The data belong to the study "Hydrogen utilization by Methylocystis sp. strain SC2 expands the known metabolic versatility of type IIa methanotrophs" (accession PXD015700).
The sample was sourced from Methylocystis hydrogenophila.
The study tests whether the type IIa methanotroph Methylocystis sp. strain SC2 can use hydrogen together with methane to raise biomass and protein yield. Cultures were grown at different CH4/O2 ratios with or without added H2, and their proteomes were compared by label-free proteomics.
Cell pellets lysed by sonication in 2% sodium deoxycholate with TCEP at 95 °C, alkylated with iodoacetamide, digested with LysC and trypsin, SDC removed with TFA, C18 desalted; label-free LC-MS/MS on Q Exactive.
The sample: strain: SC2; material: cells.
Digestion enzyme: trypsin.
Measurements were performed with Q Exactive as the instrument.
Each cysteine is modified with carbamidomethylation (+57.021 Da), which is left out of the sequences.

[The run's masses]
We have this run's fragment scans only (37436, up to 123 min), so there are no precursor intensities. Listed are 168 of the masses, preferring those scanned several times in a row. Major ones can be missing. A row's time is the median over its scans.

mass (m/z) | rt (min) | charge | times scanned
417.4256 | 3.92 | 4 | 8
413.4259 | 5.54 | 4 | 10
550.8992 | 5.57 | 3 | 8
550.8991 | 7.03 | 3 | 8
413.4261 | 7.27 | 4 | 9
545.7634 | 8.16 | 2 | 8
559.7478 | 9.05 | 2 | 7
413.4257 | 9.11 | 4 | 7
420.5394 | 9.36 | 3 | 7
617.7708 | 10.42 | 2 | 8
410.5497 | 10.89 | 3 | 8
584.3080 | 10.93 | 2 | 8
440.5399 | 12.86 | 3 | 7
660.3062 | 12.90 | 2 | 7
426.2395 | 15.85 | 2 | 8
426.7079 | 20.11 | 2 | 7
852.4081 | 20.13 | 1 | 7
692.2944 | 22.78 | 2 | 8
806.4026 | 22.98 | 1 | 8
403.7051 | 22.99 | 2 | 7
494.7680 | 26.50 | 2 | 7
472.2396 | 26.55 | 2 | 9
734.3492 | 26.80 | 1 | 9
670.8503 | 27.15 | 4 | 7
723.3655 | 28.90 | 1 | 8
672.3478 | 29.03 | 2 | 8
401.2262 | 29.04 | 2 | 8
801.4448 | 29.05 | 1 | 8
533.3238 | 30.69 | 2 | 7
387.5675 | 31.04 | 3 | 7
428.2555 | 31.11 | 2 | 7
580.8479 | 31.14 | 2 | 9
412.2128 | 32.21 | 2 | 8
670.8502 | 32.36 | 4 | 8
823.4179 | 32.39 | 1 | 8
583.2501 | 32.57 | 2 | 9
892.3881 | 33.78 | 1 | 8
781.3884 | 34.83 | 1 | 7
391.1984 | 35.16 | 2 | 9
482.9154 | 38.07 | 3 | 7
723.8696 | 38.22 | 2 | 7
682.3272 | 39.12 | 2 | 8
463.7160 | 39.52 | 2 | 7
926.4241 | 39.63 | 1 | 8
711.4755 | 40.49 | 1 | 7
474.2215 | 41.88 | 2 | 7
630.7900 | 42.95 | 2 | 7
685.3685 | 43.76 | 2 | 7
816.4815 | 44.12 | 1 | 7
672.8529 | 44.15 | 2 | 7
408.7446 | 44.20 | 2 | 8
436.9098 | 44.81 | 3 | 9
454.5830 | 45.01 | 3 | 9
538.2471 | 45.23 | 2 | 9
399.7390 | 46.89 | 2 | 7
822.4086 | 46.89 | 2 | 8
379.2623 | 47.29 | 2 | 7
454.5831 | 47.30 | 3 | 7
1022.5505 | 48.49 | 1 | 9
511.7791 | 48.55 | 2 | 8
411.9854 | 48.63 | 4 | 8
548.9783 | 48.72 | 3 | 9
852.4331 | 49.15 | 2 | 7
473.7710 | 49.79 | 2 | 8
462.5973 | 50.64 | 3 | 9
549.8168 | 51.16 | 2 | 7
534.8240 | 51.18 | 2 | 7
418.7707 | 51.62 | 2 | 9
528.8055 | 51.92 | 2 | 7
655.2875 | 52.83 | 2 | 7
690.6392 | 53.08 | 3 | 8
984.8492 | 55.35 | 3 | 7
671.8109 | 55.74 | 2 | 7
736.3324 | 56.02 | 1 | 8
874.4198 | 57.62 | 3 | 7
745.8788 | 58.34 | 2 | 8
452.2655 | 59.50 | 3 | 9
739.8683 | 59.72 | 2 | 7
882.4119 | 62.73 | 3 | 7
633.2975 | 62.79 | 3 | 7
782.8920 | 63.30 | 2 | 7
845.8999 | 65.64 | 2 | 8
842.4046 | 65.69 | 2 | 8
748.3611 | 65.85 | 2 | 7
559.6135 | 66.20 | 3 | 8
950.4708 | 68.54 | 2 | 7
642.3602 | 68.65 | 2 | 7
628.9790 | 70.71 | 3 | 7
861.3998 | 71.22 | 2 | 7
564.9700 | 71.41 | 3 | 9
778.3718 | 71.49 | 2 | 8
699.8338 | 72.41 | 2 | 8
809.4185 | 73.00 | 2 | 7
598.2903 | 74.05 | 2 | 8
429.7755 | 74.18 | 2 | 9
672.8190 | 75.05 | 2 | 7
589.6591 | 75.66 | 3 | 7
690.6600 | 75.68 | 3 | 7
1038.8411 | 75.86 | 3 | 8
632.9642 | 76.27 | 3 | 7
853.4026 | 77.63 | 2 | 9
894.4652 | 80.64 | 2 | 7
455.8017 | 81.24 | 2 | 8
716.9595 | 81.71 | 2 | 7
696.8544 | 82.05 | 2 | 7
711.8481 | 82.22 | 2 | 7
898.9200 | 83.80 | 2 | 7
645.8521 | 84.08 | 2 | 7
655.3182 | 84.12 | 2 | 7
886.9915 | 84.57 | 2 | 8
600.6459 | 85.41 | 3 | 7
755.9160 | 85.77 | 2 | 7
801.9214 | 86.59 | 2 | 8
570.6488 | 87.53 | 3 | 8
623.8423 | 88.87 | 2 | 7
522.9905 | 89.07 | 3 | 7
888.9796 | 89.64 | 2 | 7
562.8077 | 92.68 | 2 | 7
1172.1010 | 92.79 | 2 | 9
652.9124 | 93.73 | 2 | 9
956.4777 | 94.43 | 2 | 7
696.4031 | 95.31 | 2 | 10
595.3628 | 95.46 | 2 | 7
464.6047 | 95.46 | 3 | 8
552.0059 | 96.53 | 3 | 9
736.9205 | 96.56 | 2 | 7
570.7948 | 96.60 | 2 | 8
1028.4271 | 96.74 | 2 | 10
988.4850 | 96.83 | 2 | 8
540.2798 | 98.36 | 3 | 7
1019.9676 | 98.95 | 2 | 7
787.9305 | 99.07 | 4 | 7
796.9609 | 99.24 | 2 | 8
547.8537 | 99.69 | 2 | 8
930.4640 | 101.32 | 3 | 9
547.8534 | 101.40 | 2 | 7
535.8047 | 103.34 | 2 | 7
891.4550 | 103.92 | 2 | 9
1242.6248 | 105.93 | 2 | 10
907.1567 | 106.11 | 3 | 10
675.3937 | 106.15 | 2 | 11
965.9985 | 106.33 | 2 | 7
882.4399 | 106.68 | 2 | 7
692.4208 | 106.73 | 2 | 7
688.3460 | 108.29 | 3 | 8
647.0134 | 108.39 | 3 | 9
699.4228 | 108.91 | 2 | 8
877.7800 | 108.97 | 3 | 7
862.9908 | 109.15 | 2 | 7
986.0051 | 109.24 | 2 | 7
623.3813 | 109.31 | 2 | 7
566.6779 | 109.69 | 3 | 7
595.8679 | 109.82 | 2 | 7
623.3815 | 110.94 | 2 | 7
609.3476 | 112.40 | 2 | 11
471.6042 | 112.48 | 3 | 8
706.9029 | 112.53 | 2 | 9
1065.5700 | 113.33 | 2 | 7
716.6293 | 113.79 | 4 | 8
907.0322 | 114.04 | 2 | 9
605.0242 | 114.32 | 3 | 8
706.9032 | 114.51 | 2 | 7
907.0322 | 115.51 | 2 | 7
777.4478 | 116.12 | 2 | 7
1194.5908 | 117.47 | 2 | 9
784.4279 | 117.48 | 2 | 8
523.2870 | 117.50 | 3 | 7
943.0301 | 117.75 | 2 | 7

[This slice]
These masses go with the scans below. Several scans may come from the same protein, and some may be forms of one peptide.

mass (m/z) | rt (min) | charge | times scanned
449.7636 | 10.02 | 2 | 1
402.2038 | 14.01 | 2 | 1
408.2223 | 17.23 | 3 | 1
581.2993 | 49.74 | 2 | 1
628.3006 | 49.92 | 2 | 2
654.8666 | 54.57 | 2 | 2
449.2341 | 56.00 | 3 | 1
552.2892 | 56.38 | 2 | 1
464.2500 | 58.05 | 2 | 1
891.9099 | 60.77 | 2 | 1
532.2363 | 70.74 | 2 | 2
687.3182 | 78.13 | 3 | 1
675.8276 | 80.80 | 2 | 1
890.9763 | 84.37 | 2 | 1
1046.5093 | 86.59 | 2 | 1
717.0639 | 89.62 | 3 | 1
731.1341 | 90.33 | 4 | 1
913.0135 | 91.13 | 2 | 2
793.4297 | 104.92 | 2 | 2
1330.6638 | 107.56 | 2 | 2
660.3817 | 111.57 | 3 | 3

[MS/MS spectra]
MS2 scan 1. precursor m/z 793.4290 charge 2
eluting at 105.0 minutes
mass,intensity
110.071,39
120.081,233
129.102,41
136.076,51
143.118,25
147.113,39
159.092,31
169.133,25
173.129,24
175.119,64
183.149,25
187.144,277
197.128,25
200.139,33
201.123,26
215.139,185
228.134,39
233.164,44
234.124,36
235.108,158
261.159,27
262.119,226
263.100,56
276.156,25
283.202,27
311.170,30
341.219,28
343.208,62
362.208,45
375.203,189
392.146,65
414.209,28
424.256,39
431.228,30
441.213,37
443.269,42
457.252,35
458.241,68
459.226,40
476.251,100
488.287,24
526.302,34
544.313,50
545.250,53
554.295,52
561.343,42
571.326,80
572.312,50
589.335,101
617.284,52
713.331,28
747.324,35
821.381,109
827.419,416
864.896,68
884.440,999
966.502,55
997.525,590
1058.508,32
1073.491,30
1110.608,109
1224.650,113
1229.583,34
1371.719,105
Labelled peaks:
175.119 y1
343.208 y3
457.252 y4
617.284 y5
827.419 y7
414.209 y7²⁺
884.440 y8
997.525 y9
1110.608 y10
1224.650 y11
1371.719 y12
215.139 b2
362.208 b3
476.251 b4
589.335 b5
197.128 b2-H2O
458.241 b4-H2O
459.226 b4-NH3
571.326 b5-H2O
572.312 b5-NH3
187.144 a2
561.343 a5
200.139 internal NL-CO
228.134 internal NL
233.164 internal IF-CO
234.124 internal FN-CO
261.159 internal IF
262.119 internal FN
341.219 internal NLL
375.203 internal IFN
488.287 internal IFNL
120.081 immonium F
Possible peptides:
1. TIFNLLGPLCNPAR: 0.99
Source protein: Anthranilate phosphoribosyltransferase (trpD, A0A3G8M4G3, Methylocystis rosea)

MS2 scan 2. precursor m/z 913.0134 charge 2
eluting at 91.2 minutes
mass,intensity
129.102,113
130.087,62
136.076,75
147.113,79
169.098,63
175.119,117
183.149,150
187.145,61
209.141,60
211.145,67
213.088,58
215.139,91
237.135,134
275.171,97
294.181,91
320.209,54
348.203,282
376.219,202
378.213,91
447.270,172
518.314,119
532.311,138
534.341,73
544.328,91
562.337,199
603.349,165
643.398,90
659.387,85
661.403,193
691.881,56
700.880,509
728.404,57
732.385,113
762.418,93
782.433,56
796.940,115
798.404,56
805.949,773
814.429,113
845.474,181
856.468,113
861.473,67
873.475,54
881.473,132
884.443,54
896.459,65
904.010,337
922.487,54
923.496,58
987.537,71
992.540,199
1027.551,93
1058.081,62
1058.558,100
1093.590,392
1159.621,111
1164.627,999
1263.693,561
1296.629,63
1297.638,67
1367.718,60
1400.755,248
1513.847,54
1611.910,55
Labelled peaks:
147.113 y1
275.171 y3
376.219 y4
532.311 y6
603.349 y7
732.385 y8
845.474 y9
992.540 y10
1093.590 y11
1164.627 y12
1263.693 y13
1400.755 y14
700.880 y14²⁺
1513.847 y15
805.949 y16²⁺
856.468 y17²⁺
215.139 b2
562.337 b5
661.403 b6
129.102 y1-H2O
130.087 y1-NH3
691.881 y14-H2O²⁺
796.940 y16-H2O²⁺
294.181 b3-H2O
544.328 b5-H2O
643.398 b6-H2O
187.145 a2
534.341 a5
904.010 prec-H2O²⁺
183.149 internal PL-CO
209.141 internal HV-CO
211.145 internal PL
237.135 internal HV
348.203 internal PLH
447.270 internal PLHV
Possible peptides:
1. LTPLHVATFIEAGVTGAK: 0.99
Source protein: 4-hydroxy-tetrahydrodipicolinate synthase (dapA, A0A3G8M6E5, Methylocystis rosea)

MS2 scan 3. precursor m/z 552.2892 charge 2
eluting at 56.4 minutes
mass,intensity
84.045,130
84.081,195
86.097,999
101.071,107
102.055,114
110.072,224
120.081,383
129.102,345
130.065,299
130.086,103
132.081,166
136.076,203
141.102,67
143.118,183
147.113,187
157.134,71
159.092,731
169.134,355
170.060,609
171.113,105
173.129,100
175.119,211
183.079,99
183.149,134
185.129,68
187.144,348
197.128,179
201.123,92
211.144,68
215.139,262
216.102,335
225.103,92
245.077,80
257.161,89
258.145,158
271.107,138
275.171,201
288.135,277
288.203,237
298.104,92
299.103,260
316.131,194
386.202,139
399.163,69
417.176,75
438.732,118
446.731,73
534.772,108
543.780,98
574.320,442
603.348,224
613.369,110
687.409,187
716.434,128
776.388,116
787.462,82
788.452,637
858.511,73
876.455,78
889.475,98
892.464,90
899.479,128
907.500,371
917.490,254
Labelled peaks:
147.113 y1
275.171 y2
574.320 y5
687.409 y6
788.452 y7
917.490 y8
316.131 b2
417.176 b3
129.102 y1-H2O
130.086 y1-NH3
257.161 y2-H2O
258.145 y2-NH3
386.202 y3-H2O
899.479 y8-H2O
399.163 b3-H2O
288.135 a2
543.780 prec-NH3²⁺
84.045 immonium E-H2O
84.081 immonium K-NH3
86.097 immonium L/I
101.071 immonium Q
102.055 immonium E
159.092 immonium W
Possible peptides:
1. WETIGLEQK: 0.99
Source protein: Isoleucine--tRNA ligase (ileS, A0ABX6EJ98, Methylocystis rosea)

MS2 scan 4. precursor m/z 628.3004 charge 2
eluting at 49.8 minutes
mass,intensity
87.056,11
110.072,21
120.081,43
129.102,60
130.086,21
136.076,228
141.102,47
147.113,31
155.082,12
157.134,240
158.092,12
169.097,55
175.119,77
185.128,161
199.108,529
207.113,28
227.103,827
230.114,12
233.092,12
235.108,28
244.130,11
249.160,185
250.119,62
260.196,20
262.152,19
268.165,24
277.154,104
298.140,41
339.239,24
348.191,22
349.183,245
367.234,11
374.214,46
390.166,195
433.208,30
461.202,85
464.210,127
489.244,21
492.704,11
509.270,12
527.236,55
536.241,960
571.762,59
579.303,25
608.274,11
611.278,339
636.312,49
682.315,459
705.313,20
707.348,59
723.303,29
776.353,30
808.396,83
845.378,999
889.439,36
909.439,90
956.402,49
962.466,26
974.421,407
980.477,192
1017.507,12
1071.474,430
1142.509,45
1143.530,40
Labelled peaks:
175.119 y1
262.152 y2
349.183 y3
464.210 y4
611.278 y5
682.315 y6
845.378 y7
974.421 y8
1071.474 y9
536.241 y9²⁺
1142.509 y10
571.762 y10²⁺
185.128 b2
158.092 y1-NH3
527.236 y9-H2O²⁺
157.134 a2
141.102 internal AP-CO
169.097 internal AP
199.108 internal PE-CO
207.113 internal YA-CO
227.103 internal PE
235.108 internal YA
298.140 internal APE
390.166 internal PEY
461.202 internal APEY
608.274 internal PEYAF
723.303 internal PEYAFD
120.081 immonium F
136.076 immonium Y
Possible peptides:
1. IAPEYAFDSSR: 0.99
Source protein: carbonic anhydrase (F7D13_13630, A0ABX6ENJ8, Methylocystis rosea)

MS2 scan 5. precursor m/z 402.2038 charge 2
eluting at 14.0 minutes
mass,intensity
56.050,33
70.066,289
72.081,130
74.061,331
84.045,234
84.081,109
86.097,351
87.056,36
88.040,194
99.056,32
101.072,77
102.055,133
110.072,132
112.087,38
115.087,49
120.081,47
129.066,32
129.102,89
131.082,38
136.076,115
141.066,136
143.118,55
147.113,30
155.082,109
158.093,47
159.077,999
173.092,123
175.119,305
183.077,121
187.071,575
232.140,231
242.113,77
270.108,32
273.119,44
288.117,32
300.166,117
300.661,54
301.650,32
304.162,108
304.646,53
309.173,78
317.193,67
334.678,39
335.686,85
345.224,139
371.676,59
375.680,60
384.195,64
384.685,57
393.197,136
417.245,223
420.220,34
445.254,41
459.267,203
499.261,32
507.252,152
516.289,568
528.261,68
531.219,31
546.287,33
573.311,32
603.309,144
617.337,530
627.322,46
Labelled peaks:
175.119 y1
232.140 y2
345.224 y3
459.267 y4
516.289 y5
617.337 y6
309.173 y6²⁺
187.071 b2
288.117 b3
158.093 y1-NH3
499.261 y5-NH3
300.166 y6-H2O²⁺
300.661 y6-NH3²⁺
335.686 y7-H2O²⁺
270.108 b3-H2O
88.040 a1
159.077 a2
393.197 prec-H2O²⁺
155.082 internal AT-H2O
173.092 internal AT
273.119 internal TGN
74.061 immonium T
86.097 immonium L/I
87.056 immonium N
112.087 immonium R-NH3
Possible peptides:
1. DATGNIGR: 0.95
Source protein: 4-hydroxy-tetrahydrodipicolinate synthase (dapA, A0A3G8M6E5, Methylocystis rosea)

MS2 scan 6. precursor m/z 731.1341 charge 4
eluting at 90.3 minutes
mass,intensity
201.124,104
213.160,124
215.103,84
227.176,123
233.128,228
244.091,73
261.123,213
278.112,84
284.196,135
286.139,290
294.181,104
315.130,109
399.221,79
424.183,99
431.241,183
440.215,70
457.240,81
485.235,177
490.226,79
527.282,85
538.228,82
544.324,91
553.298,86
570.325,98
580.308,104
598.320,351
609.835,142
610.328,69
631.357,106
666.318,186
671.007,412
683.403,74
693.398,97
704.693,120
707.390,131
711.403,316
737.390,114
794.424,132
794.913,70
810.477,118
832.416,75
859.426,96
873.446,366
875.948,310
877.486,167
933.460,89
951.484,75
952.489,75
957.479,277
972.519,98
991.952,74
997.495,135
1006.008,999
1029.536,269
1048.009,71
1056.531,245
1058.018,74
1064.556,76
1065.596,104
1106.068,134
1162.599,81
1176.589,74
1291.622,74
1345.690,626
Labelled peaks:
294.181 y2
431.241 y3
544.324 y4
707.390 y5
877.486 y7
1345.690 y11
737.390 y12²⁺
794.424 y13²⁺
875.948 y14²⁺
957.479 y15²⁺
1006.008 y16²⁺
671.007 y16³⁺
1056.531 y17²⁺
704.693 y17³⁺
1106.068 y18²⁺
1162.599 y19²⁺
315.130 b4
485.235 b6
598.320 b7
711.403 b8
810.477 b9
997.495 y16-NH3²⁺
1048.009 y17-NH3²⁺
580.308 b7-H2O
693.398 b8-H2O
457.240 a6
570.325 a7
201.124 internal VT
213.160 internal IV
227.176 internal LL
233.128 internal PY-CO
244.091 internal GAD
261.123 internal PY
278.112 internal YN
284.196 internal GLL
286.139 internal DGL
399.221 internal DGLL
424.183 internal PYY
538.228 internal PYYN
Possible peptides:
1. AGADGLLIVTPYYNKPNQEGLYLHFK: 0.99
Source protein: 4-hydroxy-tetrahydrodipicolinate synthase (dapA, A0A3G8M6E5, Methylocystis rosea)

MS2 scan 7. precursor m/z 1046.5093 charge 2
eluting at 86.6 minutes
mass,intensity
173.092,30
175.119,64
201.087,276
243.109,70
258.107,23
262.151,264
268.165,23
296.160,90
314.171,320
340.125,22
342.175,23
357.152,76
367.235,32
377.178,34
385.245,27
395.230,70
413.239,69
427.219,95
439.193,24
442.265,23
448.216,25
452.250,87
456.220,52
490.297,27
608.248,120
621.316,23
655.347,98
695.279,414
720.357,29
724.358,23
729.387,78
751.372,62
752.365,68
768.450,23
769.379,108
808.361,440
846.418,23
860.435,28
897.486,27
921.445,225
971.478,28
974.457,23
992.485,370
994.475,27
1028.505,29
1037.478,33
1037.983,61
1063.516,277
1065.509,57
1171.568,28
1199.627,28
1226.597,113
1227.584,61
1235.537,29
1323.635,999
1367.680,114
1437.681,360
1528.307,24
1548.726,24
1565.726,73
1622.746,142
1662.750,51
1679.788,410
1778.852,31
Labelled peaks:
175.119 y1
262.151 y2
377.178 y3
448.216 y4
608.248 y5
695.279 y6
808.361 y7
921.445 y8
992.485 y9
1063.516 y10
1226.597 y11
1323.635 y12
1437.681 y13
1565.726 y14
1622.746 y15
1679.788 y16
1778.852 y17
201.087 b2
314.171 b3
413.239 b4
655.347 b7
769.379 b8
1171.568 b12
1548.726 y14-NH3
1662.750 y16-NH3
296.160 b3-H2O
395.230 b4-H2O
452.250 b5-H2O
751.372 b8-H2O
752.365 b8-NH3
173.092 a2
385.245 a4
243.109 internal QN
342.175 internal VGGQ
357.152 internal GGQN
Possible peptides:
1. EALVGGQNPYAAILSCADSR: 0.99
Source protein: carbonic anhydrase (F7D13_13630, A0ABX6ENJ8, Methylocystis rosea)

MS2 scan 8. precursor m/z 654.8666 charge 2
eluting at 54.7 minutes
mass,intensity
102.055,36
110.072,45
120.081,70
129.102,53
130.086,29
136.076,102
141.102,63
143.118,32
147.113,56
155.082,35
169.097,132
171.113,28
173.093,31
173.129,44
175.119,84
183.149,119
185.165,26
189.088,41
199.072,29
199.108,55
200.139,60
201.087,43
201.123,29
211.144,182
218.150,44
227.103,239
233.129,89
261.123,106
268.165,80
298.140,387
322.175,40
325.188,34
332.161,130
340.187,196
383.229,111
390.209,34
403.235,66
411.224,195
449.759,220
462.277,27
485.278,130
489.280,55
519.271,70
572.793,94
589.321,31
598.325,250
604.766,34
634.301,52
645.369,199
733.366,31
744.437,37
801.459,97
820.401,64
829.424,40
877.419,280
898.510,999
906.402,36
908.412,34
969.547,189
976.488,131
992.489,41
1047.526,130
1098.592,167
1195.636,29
Labelled peaks:
175.119 y1
390.209 y3
489.280 y4
645.369 y6
744.437 y7
801.459 y8
898.510 y9
449.759 y9²⁺
969.547 y10
485.278 y10²⁺
1098.592 y11
1195.636 y12
598.325 y12²⁺
211.144 b2
340.187 b3
411.224 b4
589.321 y12-H2O²⁺
322.175 b3-H2O
183.149 a2
383.229 a4
141.102 internal AP-CO
155.082 internal PG
169.097 internal AP
173.093 internal EA-CO
199.108 internal PE-CO
201.087 internal EA
227.103 internal PE
298.140 internal PEA
325.188 internal APGV
102.055 immonium E
Possible peptides:
1. LPEAPGVGVVSQR: 0.99
Source protein: Isoleucine--tRNA ligase (ileS, A0ABX6EJ98, Methylocystis rosea)

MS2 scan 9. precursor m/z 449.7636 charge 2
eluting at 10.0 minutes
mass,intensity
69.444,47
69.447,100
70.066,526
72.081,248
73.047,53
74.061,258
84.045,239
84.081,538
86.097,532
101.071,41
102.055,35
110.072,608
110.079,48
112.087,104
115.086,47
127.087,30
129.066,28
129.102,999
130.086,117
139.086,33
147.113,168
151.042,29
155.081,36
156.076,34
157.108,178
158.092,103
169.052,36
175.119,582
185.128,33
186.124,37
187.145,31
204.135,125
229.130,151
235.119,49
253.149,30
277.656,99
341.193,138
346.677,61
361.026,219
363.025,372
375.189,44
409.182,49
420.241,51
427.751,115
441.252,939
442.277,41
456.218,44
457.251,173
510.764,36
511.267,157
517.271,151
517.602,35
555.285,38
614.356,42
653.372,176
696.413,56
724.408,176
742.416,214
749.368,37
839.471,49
Labelled peaks:
175.119 y1
442.277 y4
614.356 y6
742.416 y8
457.251 b5
229.130 b5²⁺
277.656 b6²⁺
653.372 b7
724.408 b8
157.108 y1-H2O
158.092 y1-NH3
696.413 a8
441.252 prec-NH3²⁺
70.066 immonium P
72.081 immonium V
74.061 immonium T
112.087 immonium R-NH3
Possible peptides:
1. RGATAPVAR: 0.95
Source protein: Cell division topological specificity factor (minE, A0ABX6EH56, Methylocystis rosea)

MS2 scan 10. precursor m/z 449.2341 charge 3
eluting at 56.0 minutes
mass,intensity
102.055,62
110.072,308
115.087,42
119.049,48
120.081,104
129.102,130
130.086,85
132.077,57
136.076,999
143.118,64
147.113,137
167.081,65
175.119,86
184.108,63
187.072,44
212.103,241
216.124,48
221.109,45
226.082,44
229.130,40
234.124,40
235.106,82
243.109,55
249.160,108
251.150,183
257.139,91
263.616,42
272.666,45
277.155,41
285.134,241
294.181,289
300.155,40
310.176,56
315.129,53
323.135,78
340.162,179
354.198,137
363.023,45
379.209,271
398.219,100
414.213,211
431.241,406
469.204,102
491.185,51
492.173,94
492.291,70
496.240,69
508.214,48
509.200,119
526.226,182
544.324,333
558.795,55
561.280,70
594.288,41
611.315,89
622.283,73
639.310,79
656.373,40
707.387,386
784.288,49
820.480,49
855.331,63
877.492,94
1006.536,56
Compared with scan 6, the neutral mass is about 1575.83 Da lighter. The peaks in common include that scan's y2, y3, y4, y5 and y7.
Labelled peaks:
147.113 y1
294.181 y2
431.241 y3
216.124 y3²⁺
544.324 y4
272.666 y4²⁺
707.387 y5
354.198 y5²⁺
877.492 y7
1006.536 y8
212.103 b2
340.162 b3
469.204 b4
526.226 b5
639.310 b6
129.102 y1-H2O
130.086 y1-NH3
277.155 y2-NH3
414.213 y3-NH3
558.795 y9-H2O²⁺
323.135 b3-NH3
508.214 b5-H2O
509.200 b5-NH3
622.283 b6-NH3
184.108 a2
611.315 a6
187.072 internal EG
243.109 internal NQ
251.150 internal LH
257.139 internal HF-CO
285.134 internal HF
300.155 internal EGL
315.129 internal QEG
398.219 internal LHF
561.280 internal YLHF
102.055 immonium E
110.072 immonium H
120.081 immonium F
136.076 immonium Y
Possible peptides:
1. PNQEGLYLHFK: 0.99
Source protein: 4-hydroxy-tetrahydrodipicolinate synthase (dapA, A0A3G8M6E5, Methylocystis rosea)

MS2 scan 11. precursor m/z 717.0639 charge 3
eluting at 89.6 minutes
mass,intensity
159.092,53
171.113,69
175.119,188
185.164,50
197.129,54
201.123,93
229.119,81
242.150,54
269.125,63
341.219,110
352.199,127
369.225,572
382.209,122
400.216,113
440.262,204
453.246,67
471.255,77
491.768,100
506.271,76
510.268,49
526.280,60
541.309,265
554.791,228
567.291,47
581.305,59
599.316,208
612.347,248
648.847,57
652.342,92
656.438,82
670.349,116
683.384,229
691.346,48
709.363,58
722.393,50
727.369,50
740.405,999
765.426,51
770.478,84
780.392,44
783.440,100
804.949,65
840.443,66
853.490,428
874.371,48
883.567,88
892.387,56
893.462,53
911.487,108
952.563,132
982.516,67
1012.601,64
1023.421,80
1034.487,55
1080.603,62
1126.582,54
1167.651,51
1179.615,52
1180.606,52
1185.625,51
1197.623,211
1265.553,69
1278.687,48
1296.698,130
Labelled peaks: nothing assigned
Possible peptides: no confident match

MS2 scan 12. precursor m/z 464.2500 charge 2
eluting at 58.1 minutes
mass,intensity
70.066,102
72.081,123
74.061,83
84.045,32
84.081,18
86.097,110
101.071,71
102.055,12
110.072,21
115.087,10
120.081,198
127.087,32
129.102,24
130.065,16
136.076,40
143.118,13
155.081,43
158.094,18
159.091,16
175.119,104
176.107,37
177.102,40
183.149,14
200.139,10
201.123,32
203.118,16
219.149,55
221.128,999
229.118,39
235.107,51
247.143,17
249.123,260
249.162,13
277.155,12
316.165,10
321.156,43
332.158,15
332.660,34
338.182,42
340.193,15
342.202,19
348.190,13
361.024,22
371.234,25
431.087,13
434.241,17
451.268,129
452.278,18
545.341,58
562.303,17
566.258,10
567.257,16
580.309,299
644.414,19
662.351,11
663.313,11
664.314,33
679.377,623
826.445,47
Labelled peaks:
175.119 y1
338.182 y2
451.268 y3
580.309 y4
679.377 y5
340.193 y5²⁺
826.445 y6
249.123 b2
348.190 b3
158.094 y1-NH3
321.156 y2-NH3
434.241 y3-NH3
562.303 y4-H2O
662.351 y5-NH3
74.061 a1
221.128 a2
201.123 internal VE-CO
219.149 internal FV-CO
229.118 internal VE
247.143 internal FV
249.162 internal LY-CO
277.155 internal LY
342.202 internal VEL
72.081 immonium V
84.045 immonium E-H2O
86.097 immonium L/I
102.055 immonium E
120.081 immonium F
136.076 immonium Y
Possible peptides:
1. TFVELYR: 0.99
Source protein: Isoleucine--tRNA ligase (ileS, A0ABX6EJ98, Methylocystis rosea)

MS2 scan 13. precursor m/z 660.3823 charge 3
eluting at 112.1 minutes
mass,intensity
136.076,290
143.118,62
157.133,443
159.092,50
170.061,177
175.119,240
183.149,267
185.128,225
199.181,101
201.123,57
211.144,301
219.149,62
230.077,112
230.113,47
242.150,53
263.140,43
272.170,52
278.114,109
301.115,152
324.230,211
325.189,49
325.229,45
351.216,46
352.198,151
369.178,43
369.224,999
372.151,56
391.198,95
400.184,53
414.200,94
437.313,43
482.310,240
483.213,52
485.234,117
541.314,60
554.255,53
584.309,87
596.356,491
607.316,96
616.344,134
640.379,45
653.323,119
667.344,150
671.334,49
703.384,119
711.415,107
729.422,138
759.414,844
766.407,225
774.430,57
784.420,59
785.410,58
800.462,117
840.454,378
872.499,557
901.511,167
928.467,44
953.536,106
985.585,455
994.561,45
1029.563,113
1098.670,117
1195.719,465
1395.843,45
Labelled peaks:
175.119 y1
272.170 y2
369.224 y3
482.310 y4
596.356 y5
759.414 y6
872.499 y7
985.585 y8
1098.670 y9
1195.719 y10
1395.843 y12
185.128 b2
414.200 b4
485.234 b5
584.309 b6
671.334 b7
784.420 b8
994.561 b10
351.216 y3-H2O
352.198 y3-NH3
653.323 b7-H2O
766.407 b8-H2O
157.133 a2
183.149 internal IP-CO
201.123 internal SI
211.144 internal IP
230.077 internal ND
278.114 internal YN
301.115 internal NDA
324.230 internal IPI
325.189 internal NIP
391.198 internal IYN
400.184 internal NDAV
437.313 internal IPII
136.076 immonium Y
Possible peptides:
1. AINDAVSIPIIIYNIPPR: 0.99
Source protein: 4-hydroxy-tetrahydrodipicolinate synthase (dapA, A0A3G8M6E5, Methylocystis rosea)
Probably co-isolated: RLEAAVAELQTALAQLER (3+), giving y5 616.344, b6 640.379, b7 711.415, y6 729.422, y7 800.462, b8 840.454, y8 901.511, b9 953.536, y9 1029.563

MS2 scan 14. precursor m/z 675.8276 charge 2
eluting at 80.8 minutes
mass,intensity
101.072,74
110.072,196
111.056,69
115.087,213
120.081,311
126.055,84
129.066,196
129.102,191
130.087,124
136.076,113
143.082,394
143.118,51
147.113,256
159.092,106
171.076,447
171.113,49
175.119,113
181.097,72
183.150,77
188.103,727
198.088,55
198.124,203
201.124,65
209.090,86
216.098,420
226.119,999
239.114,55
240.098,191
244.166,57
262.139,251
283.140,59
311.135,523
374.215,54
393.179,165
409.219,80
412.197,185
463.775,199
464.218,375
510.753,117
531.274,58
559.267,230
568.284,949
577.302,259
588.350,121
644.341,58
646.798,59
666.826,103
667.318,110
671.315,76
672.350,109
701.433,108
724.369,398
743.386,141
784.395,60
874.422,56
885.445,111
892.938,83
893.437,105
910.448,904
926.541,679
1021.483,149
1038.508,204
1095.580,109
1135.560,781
Labelled peaks:
147.113 y1
262.139 y2
393.179 y3
464.218 y4
577.302 y5
724.369 y6
910.448 y7
1038.508 y8
1135.560 y9
568.284 y9²⁺
216.098 b2
129.102 y1-H2O
130.087 y1-NH3
1021.483 y8-NH3
510.753 y8-H2O²⁺
198.088 b2-H2O
188.103 a2
666.826 prec-H2O²⁺
667.318 prec-NH3²⁺
198.124 internal PQ-CO
226.119 internal PQ
412.197 internal PQW
559.267 internal PQWF
672.350 internal PQWFI
743.386 internal PQWFIA
101.072 immonium Q
120.081 immonium F
159.092 immonium W
Possible peptides:
1. NTPQWFIAMDK: 0.99
Source protein: Isoleucine--tRNA ligase (ileS, A0ABX6EJ98, Methylocystis rosea)

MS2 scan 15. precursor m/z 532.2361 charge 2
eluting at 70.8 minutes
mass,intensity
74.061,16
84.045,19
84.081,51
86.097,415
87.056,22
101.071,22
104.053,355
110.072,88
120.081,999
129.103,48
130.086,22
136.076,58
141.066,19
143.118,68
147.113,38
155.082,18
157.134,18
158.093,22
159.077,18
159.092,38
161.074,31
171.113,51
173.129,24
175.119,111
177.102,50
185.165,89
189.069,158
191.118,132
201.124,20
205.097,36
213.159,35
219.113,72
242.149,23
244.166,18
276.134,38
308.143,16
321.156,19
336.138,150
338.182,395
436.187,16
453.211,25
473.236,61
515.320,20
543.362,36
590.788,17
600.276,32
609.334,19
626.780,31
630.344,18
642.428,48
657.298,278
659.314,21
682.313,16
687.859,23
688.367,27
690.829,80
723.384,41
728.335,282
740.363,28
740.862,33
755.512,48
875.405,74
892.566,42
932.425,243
Labelled peaks: nothing assigned
Possible peptides: no confident match

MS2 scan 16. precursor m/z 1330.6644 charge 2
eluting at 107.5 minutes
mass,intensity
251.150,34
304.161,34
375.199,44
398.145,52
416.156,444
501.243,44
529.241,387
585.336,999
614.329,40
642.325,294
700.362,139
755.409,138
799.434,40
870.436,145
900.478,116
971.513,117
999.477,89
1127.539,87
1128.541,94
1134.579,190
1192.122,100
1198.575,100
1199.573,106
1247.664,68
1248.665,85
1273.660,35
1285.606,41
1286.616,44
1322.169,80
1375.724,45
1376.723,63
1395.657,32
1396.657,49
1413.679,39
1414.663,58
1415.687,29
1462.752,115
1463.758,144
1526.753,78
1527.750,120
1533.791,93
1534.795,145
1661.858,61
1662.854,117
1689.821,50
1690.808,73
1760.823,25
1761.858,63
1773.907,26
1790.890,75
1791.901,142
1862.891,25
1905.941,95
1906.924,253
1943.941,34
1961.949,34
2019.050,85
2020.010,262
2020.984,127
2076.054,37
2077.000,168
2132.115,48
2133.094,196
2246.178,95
Labelled peaks: nothing assigned
Possible peptides: no confident match

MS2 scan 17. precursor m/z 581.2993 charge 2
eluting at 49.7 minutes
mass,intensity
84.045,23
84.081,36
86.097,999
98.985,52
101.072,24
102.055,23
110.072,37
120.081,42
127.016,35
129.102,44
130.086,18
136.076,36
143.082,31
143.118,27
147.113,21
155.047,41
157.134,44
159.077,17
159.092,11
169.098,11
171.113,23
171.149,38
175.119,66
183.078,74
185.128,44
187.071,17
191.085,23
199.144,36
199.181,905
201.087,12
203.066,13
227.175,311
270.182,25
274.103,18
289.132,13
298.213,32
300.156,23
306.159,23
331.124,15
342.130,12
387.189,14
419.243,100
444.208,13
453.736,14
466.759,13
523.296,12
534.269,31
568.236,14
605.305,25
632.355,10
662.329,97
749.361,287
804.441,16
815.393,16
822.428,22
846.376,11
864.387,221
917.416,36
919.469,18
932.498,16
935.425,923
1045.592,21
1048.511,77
Labelled peaks:
175.119 y1
306.159 y2
419.243 y3
534.269 y4
605.305 y5
662.329 y6
749.361 y7
864.387 y8
935.425 y9
1048.511 y10
227.175 b2
298.213 b3
289.132 y2-NH3
846.376 y8-H2O
917.416 y9-H2O
199.181 a2
157.134 internal IA-CO
159.077 internal AD-CO
185.128 internal IA
187.071 internal AD
203.066 internal DS
274.103 internal ADS
300.156 internal IAD
331.124 internal ADSG
387.189 internal IADS
86.097 immonium L/I
Possible peptides:
1. IIADSGADIMR: 0.99
Source protein: Isoleucine--tRNA ligase (ileS, A0ABX6EJ98, Methylocystis rosea)

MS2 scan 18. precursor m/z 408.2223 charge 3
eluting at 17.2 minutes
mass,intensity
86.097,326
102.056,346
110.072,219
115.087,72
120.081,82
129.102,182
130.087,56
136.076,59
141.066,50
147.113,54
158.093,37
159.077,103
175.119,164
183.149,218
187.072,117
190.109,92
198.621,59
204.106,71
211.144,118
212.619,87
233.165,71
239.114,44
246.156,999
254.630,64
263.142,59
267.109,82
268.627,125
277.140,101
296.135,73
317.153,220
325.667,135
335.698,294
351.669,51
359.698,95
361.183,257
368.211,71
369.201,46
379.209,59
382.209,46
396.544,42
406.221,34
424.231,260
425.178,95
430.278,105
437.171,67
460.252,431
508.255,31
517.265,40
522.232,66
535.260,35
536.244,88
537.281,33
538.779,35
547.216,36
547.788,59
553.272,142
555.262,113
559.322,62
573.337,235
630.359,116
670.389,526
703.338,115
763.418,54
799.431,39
Labelled peaks:
175.119 y1
246.156 y2
361.183 y3
460.252 y4
573.337 y5
670.389 y6
335.698 y6²⁺
799.431 y7
547.788 y10²⁺
424.231 b4
212.619 b4²⁺
553.272 b5
277.140 b5²⁺
325.667 b6²⁺
763.418 b7
382.209 b7²⁺
158.093 y1-NH3
538.779 y10-H2O²⁺
406.221 b4-H2O
204.106 b4-NH3²⁺
535.260 b5-H2O
536.244 b5-NH3
268.627 b5-NH3²⁺
317.153 b6-NH3²⁺
141.066 internal GT-H2O
159.077 internal GT
183.149 internal PL-CO
187.072 internal DA
211.144 internal PL
239.114 internal TH
267.109 internal HE
296.135 internal GTH
425.178 internal GTHE
86.097 immonium L/I
102.056 immonium E
110.072 immonium H
Possible peptides:
1. KGTHEPLVDAR: 0.99
Source protein: Isoleucine--tRNA ligase (ileS, A0ABX6EJ98, Methylocystis rosea)

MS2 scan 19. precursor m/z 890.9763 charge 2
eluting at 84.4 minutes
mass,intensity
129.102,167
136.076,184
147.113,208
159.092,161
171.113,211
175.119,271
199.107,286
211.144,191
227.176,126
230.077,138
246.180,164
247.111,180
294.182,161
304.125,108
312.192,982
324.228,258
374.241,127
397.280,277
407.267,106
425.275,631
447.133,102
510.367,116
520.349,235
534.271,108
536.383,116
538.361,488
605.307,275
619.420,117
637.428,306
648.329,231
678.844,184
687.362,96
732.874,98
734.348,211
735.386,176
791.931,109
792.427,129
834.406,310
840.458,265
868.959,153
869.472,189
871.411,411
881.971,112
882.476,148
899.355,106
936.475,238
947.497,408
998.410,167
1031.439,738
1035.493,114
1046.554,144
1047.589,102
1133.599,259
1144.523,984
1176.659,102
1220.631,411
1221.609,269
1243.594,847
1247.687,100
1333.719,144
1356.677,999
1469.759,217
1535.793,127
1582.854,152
Labelled peaks:
147.113 y1
246.180 y2
374.241 y4
534.271 y5
605.307 y6
734.348 y7
871.411 y8
1031.439 y9
1144.523 y10
1243.594 y11
1356.677 y12
678.844 y12²⁺
1469.759 y13
735.386 y13²⁺
1582.854 y14
791.931 y14²⁺
840.458 y15²⁺
199.107 b2
312.192 b3
425.275 b4
538.361 b5
637.428 b6
1047.589 b9
1176.659 b10
1247.687 b11
732.874 b13²⁺
1535.793 b14
129.102 y1-H2O
294.182 b3-H2O
407.267 b4-H2O
520.349 b5-H2O
619.420 b6-H2O
171.113 a2
397.280 a4
510.367 a5
881.971 prec-H2O²⁺
882.476 prec-NH3²⁺
211.144 internal PL
227.176 internal LI
324.228 internal PLI
536.383 internal PLILV
792.427 y14²⁺ iso1
Possible peptides:
1. TPLILVLCHEACGAVK: 0.99
Source protein: carbonic anhydrase (F7D13_13630, A0ABX6ENJ8, Methylocystis rosea)

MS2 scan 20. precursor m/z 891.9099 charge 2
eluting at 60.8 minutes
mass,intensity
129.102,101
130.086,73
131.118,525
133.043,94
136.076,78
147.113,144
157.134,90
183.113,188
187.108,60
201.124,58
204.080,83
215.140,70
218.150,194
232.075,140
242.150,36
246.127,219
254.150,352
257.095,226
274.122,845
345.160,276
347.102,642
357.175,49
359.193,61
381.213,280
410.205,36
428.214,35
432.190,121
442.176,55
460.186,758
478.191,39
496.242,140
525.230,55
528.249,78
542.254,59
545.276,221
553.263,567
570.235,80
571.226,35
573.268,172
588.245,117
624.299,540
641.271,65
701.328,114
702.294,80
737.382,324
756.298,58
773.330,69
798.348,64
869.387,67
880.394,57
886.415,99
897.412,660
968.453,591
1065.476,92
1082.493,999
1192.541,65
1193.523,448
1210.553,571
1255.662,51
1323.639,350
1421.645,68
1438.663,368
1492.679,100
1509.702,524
Labelled peaks:
147.113 y1
218.150 y2
381.213 y3
496.242 y4
553.263 y5
624.299 y6
737.382 y7
897.412 y8
968.453 y9
1082.493 y10
1210.553 y11
1323.639 y12
1438.663 y13
1509.702 y14
274.122 b2
345.160 b3
460.186 b4
573.268 b5
701.328 b6
886.415 b8
129.102 y1-H2O
130.086 y1-NH3
201.124 y2-NH3
880.394 y8-NH3
1065.476 y10-NH3
1192.541 y11-H2O
1193.523 y11-NH3
1421.645 y13-NH3
1492.679 y14-NH3
442.176 b4-H2O
798.348 b7-NH3
869.387 b8-NH3
246.127 a2
432.190 a4
545.276 a5
204.080 internal CA-CO
232.075 internal CA
242.150 internal LQ
347.102 internal CAD
357.175 internal DLQ
428.214 internal ADLQ
133.043 immonium C(cam)
136.076 immonium Y
Possible peptides:
1. LCADLQNACLAGDYAK: 0.99
Source protein: 4-hydroxy-tetrahydrodipicolinate synthase (dapA, A0A3G8M6E5, Methylocystis rosea)

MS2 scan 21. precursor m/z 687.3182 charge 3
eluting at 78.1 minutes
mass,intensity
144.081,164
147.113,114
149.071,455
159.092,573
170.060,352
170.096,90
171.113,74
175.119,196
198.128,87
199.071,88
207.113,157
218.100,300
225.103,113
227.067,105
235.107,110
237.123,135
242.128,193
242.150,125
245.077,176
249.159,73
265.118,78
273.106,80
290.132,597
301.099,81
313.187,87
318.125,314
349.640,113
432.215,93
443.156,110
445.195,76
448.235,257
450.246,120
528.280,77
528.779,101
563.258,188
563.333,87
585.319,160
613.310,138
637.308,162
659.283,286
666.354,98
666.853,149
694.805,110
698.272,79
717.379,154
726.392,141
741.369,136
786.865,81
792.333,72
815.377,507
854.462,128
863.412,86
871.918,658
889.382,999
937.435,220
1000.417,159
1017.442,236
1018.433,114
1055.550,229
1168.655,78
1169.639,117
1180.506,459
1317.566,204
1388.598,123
Labelled peaks:
175.119 y1
448.235 y4
563.258 y5
792.333 y7
889.382 y8
445.195 y8²⁺
1017.442 y9
1180.506 y10
1317.566 y11
659.283 y11²⁺
1388.598 y12
694.805 y12²⁺
786.865 y14²⁺
815.377 y15²⁺
871.918 y16²⁺
937.435 y17²⁺
318.125 b2
1000.417 y9-NH3
863.412 y16-NH3²⁺
290.132 a2
171.113 internal IG
242.150 internal IGA
313.187 internal GALA
159.092 immonium W
Possible peptides:
1. WMIGALAHYQPNDDAAMR: 0.99
Source protein: Isoleucine--tRNA ligase (ileS, A0ABX6EJ98, Methylocystis rosea)

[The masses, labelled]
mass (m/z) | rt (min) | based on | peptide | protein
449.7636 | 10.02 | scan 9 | RGATAPVAR | minE
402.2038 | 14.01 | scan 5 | DATGNIGR | dapA
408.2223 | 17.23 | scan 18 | KGTHEPLVDAR | ileS
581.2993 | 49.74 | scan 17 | IIADSGADIMR | ileS
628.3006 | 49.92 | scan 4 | IAPEYAFDSSR | carbonic anhydrase (A0ABX6ENJ8)
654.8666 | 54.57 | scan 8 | LPEAPGVGVVSQR | ileS
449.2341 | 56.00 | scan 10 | PNQEGLYLHFK | dapA
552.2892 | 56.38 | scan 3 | WETIGLEQK | ileS
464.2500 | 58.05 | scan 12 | TFVELYR | ileS
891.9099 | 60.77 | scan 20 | LCADLQNACLAGDYAK | dapA
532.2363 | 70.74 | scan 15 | no label | -
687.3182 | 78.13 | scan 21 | WMIGALAHYQPNDDAAMR | ileS
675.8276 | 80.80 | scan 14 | NTPQWFIAMDK | ileS
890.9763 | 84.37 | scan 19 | TPLILVLCHEACGAVK | carbonic anhydrase (A0ABX6ENJ8)
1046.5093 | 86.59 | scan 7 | EALVGGQNPYAAILSCADSR | carbonic anhydrase (A0ABX6ENJ8)
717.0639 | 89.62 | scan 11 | no label | -
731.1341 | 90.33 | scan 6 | AGADGLLIVTPYYNKPNQEGLYLHFK | dapA
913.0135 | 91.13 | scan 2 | LTPLHVATFIEAGVTGAK | dapA
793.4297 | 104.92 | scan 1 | TIFNLLGPLCNPAR | trpD
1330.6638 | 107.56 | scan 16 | no label | -
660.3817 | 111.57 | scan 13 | AINDAVSIPIIIYNIPPR | dapA

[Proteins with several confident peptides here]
- Scans 2, 5, 6, 10, 13 and 20: 6 peptides of 4-hydroxy-tetrahydrodipicolinate synthase (dapA, A0A3G8M6E5, Methylocystis rosea). These scans cover residues 99-142, 166-173, 217-232 and 240-257 of its 297 residues.
- Scans 3, 8, 12, 14, 17, 18 and 21: 7 peptides of Isoleucine--tRNA ligase (ileS, A0ABX6EJ98, Methylocystis rosea). These scans cover residues 39-47, 453-463, 571-581, 720-730, 751-757, 765-782 and 981-993 of its 1040 residues.
- Scans 4, 7 and 19: 3 peptides of carbonic anhydrase (F7D13_13630, A0ABX6ENJ8, Methylocystis rosea). These scans cover residues 93-123 and 153-168 of its 255 residues.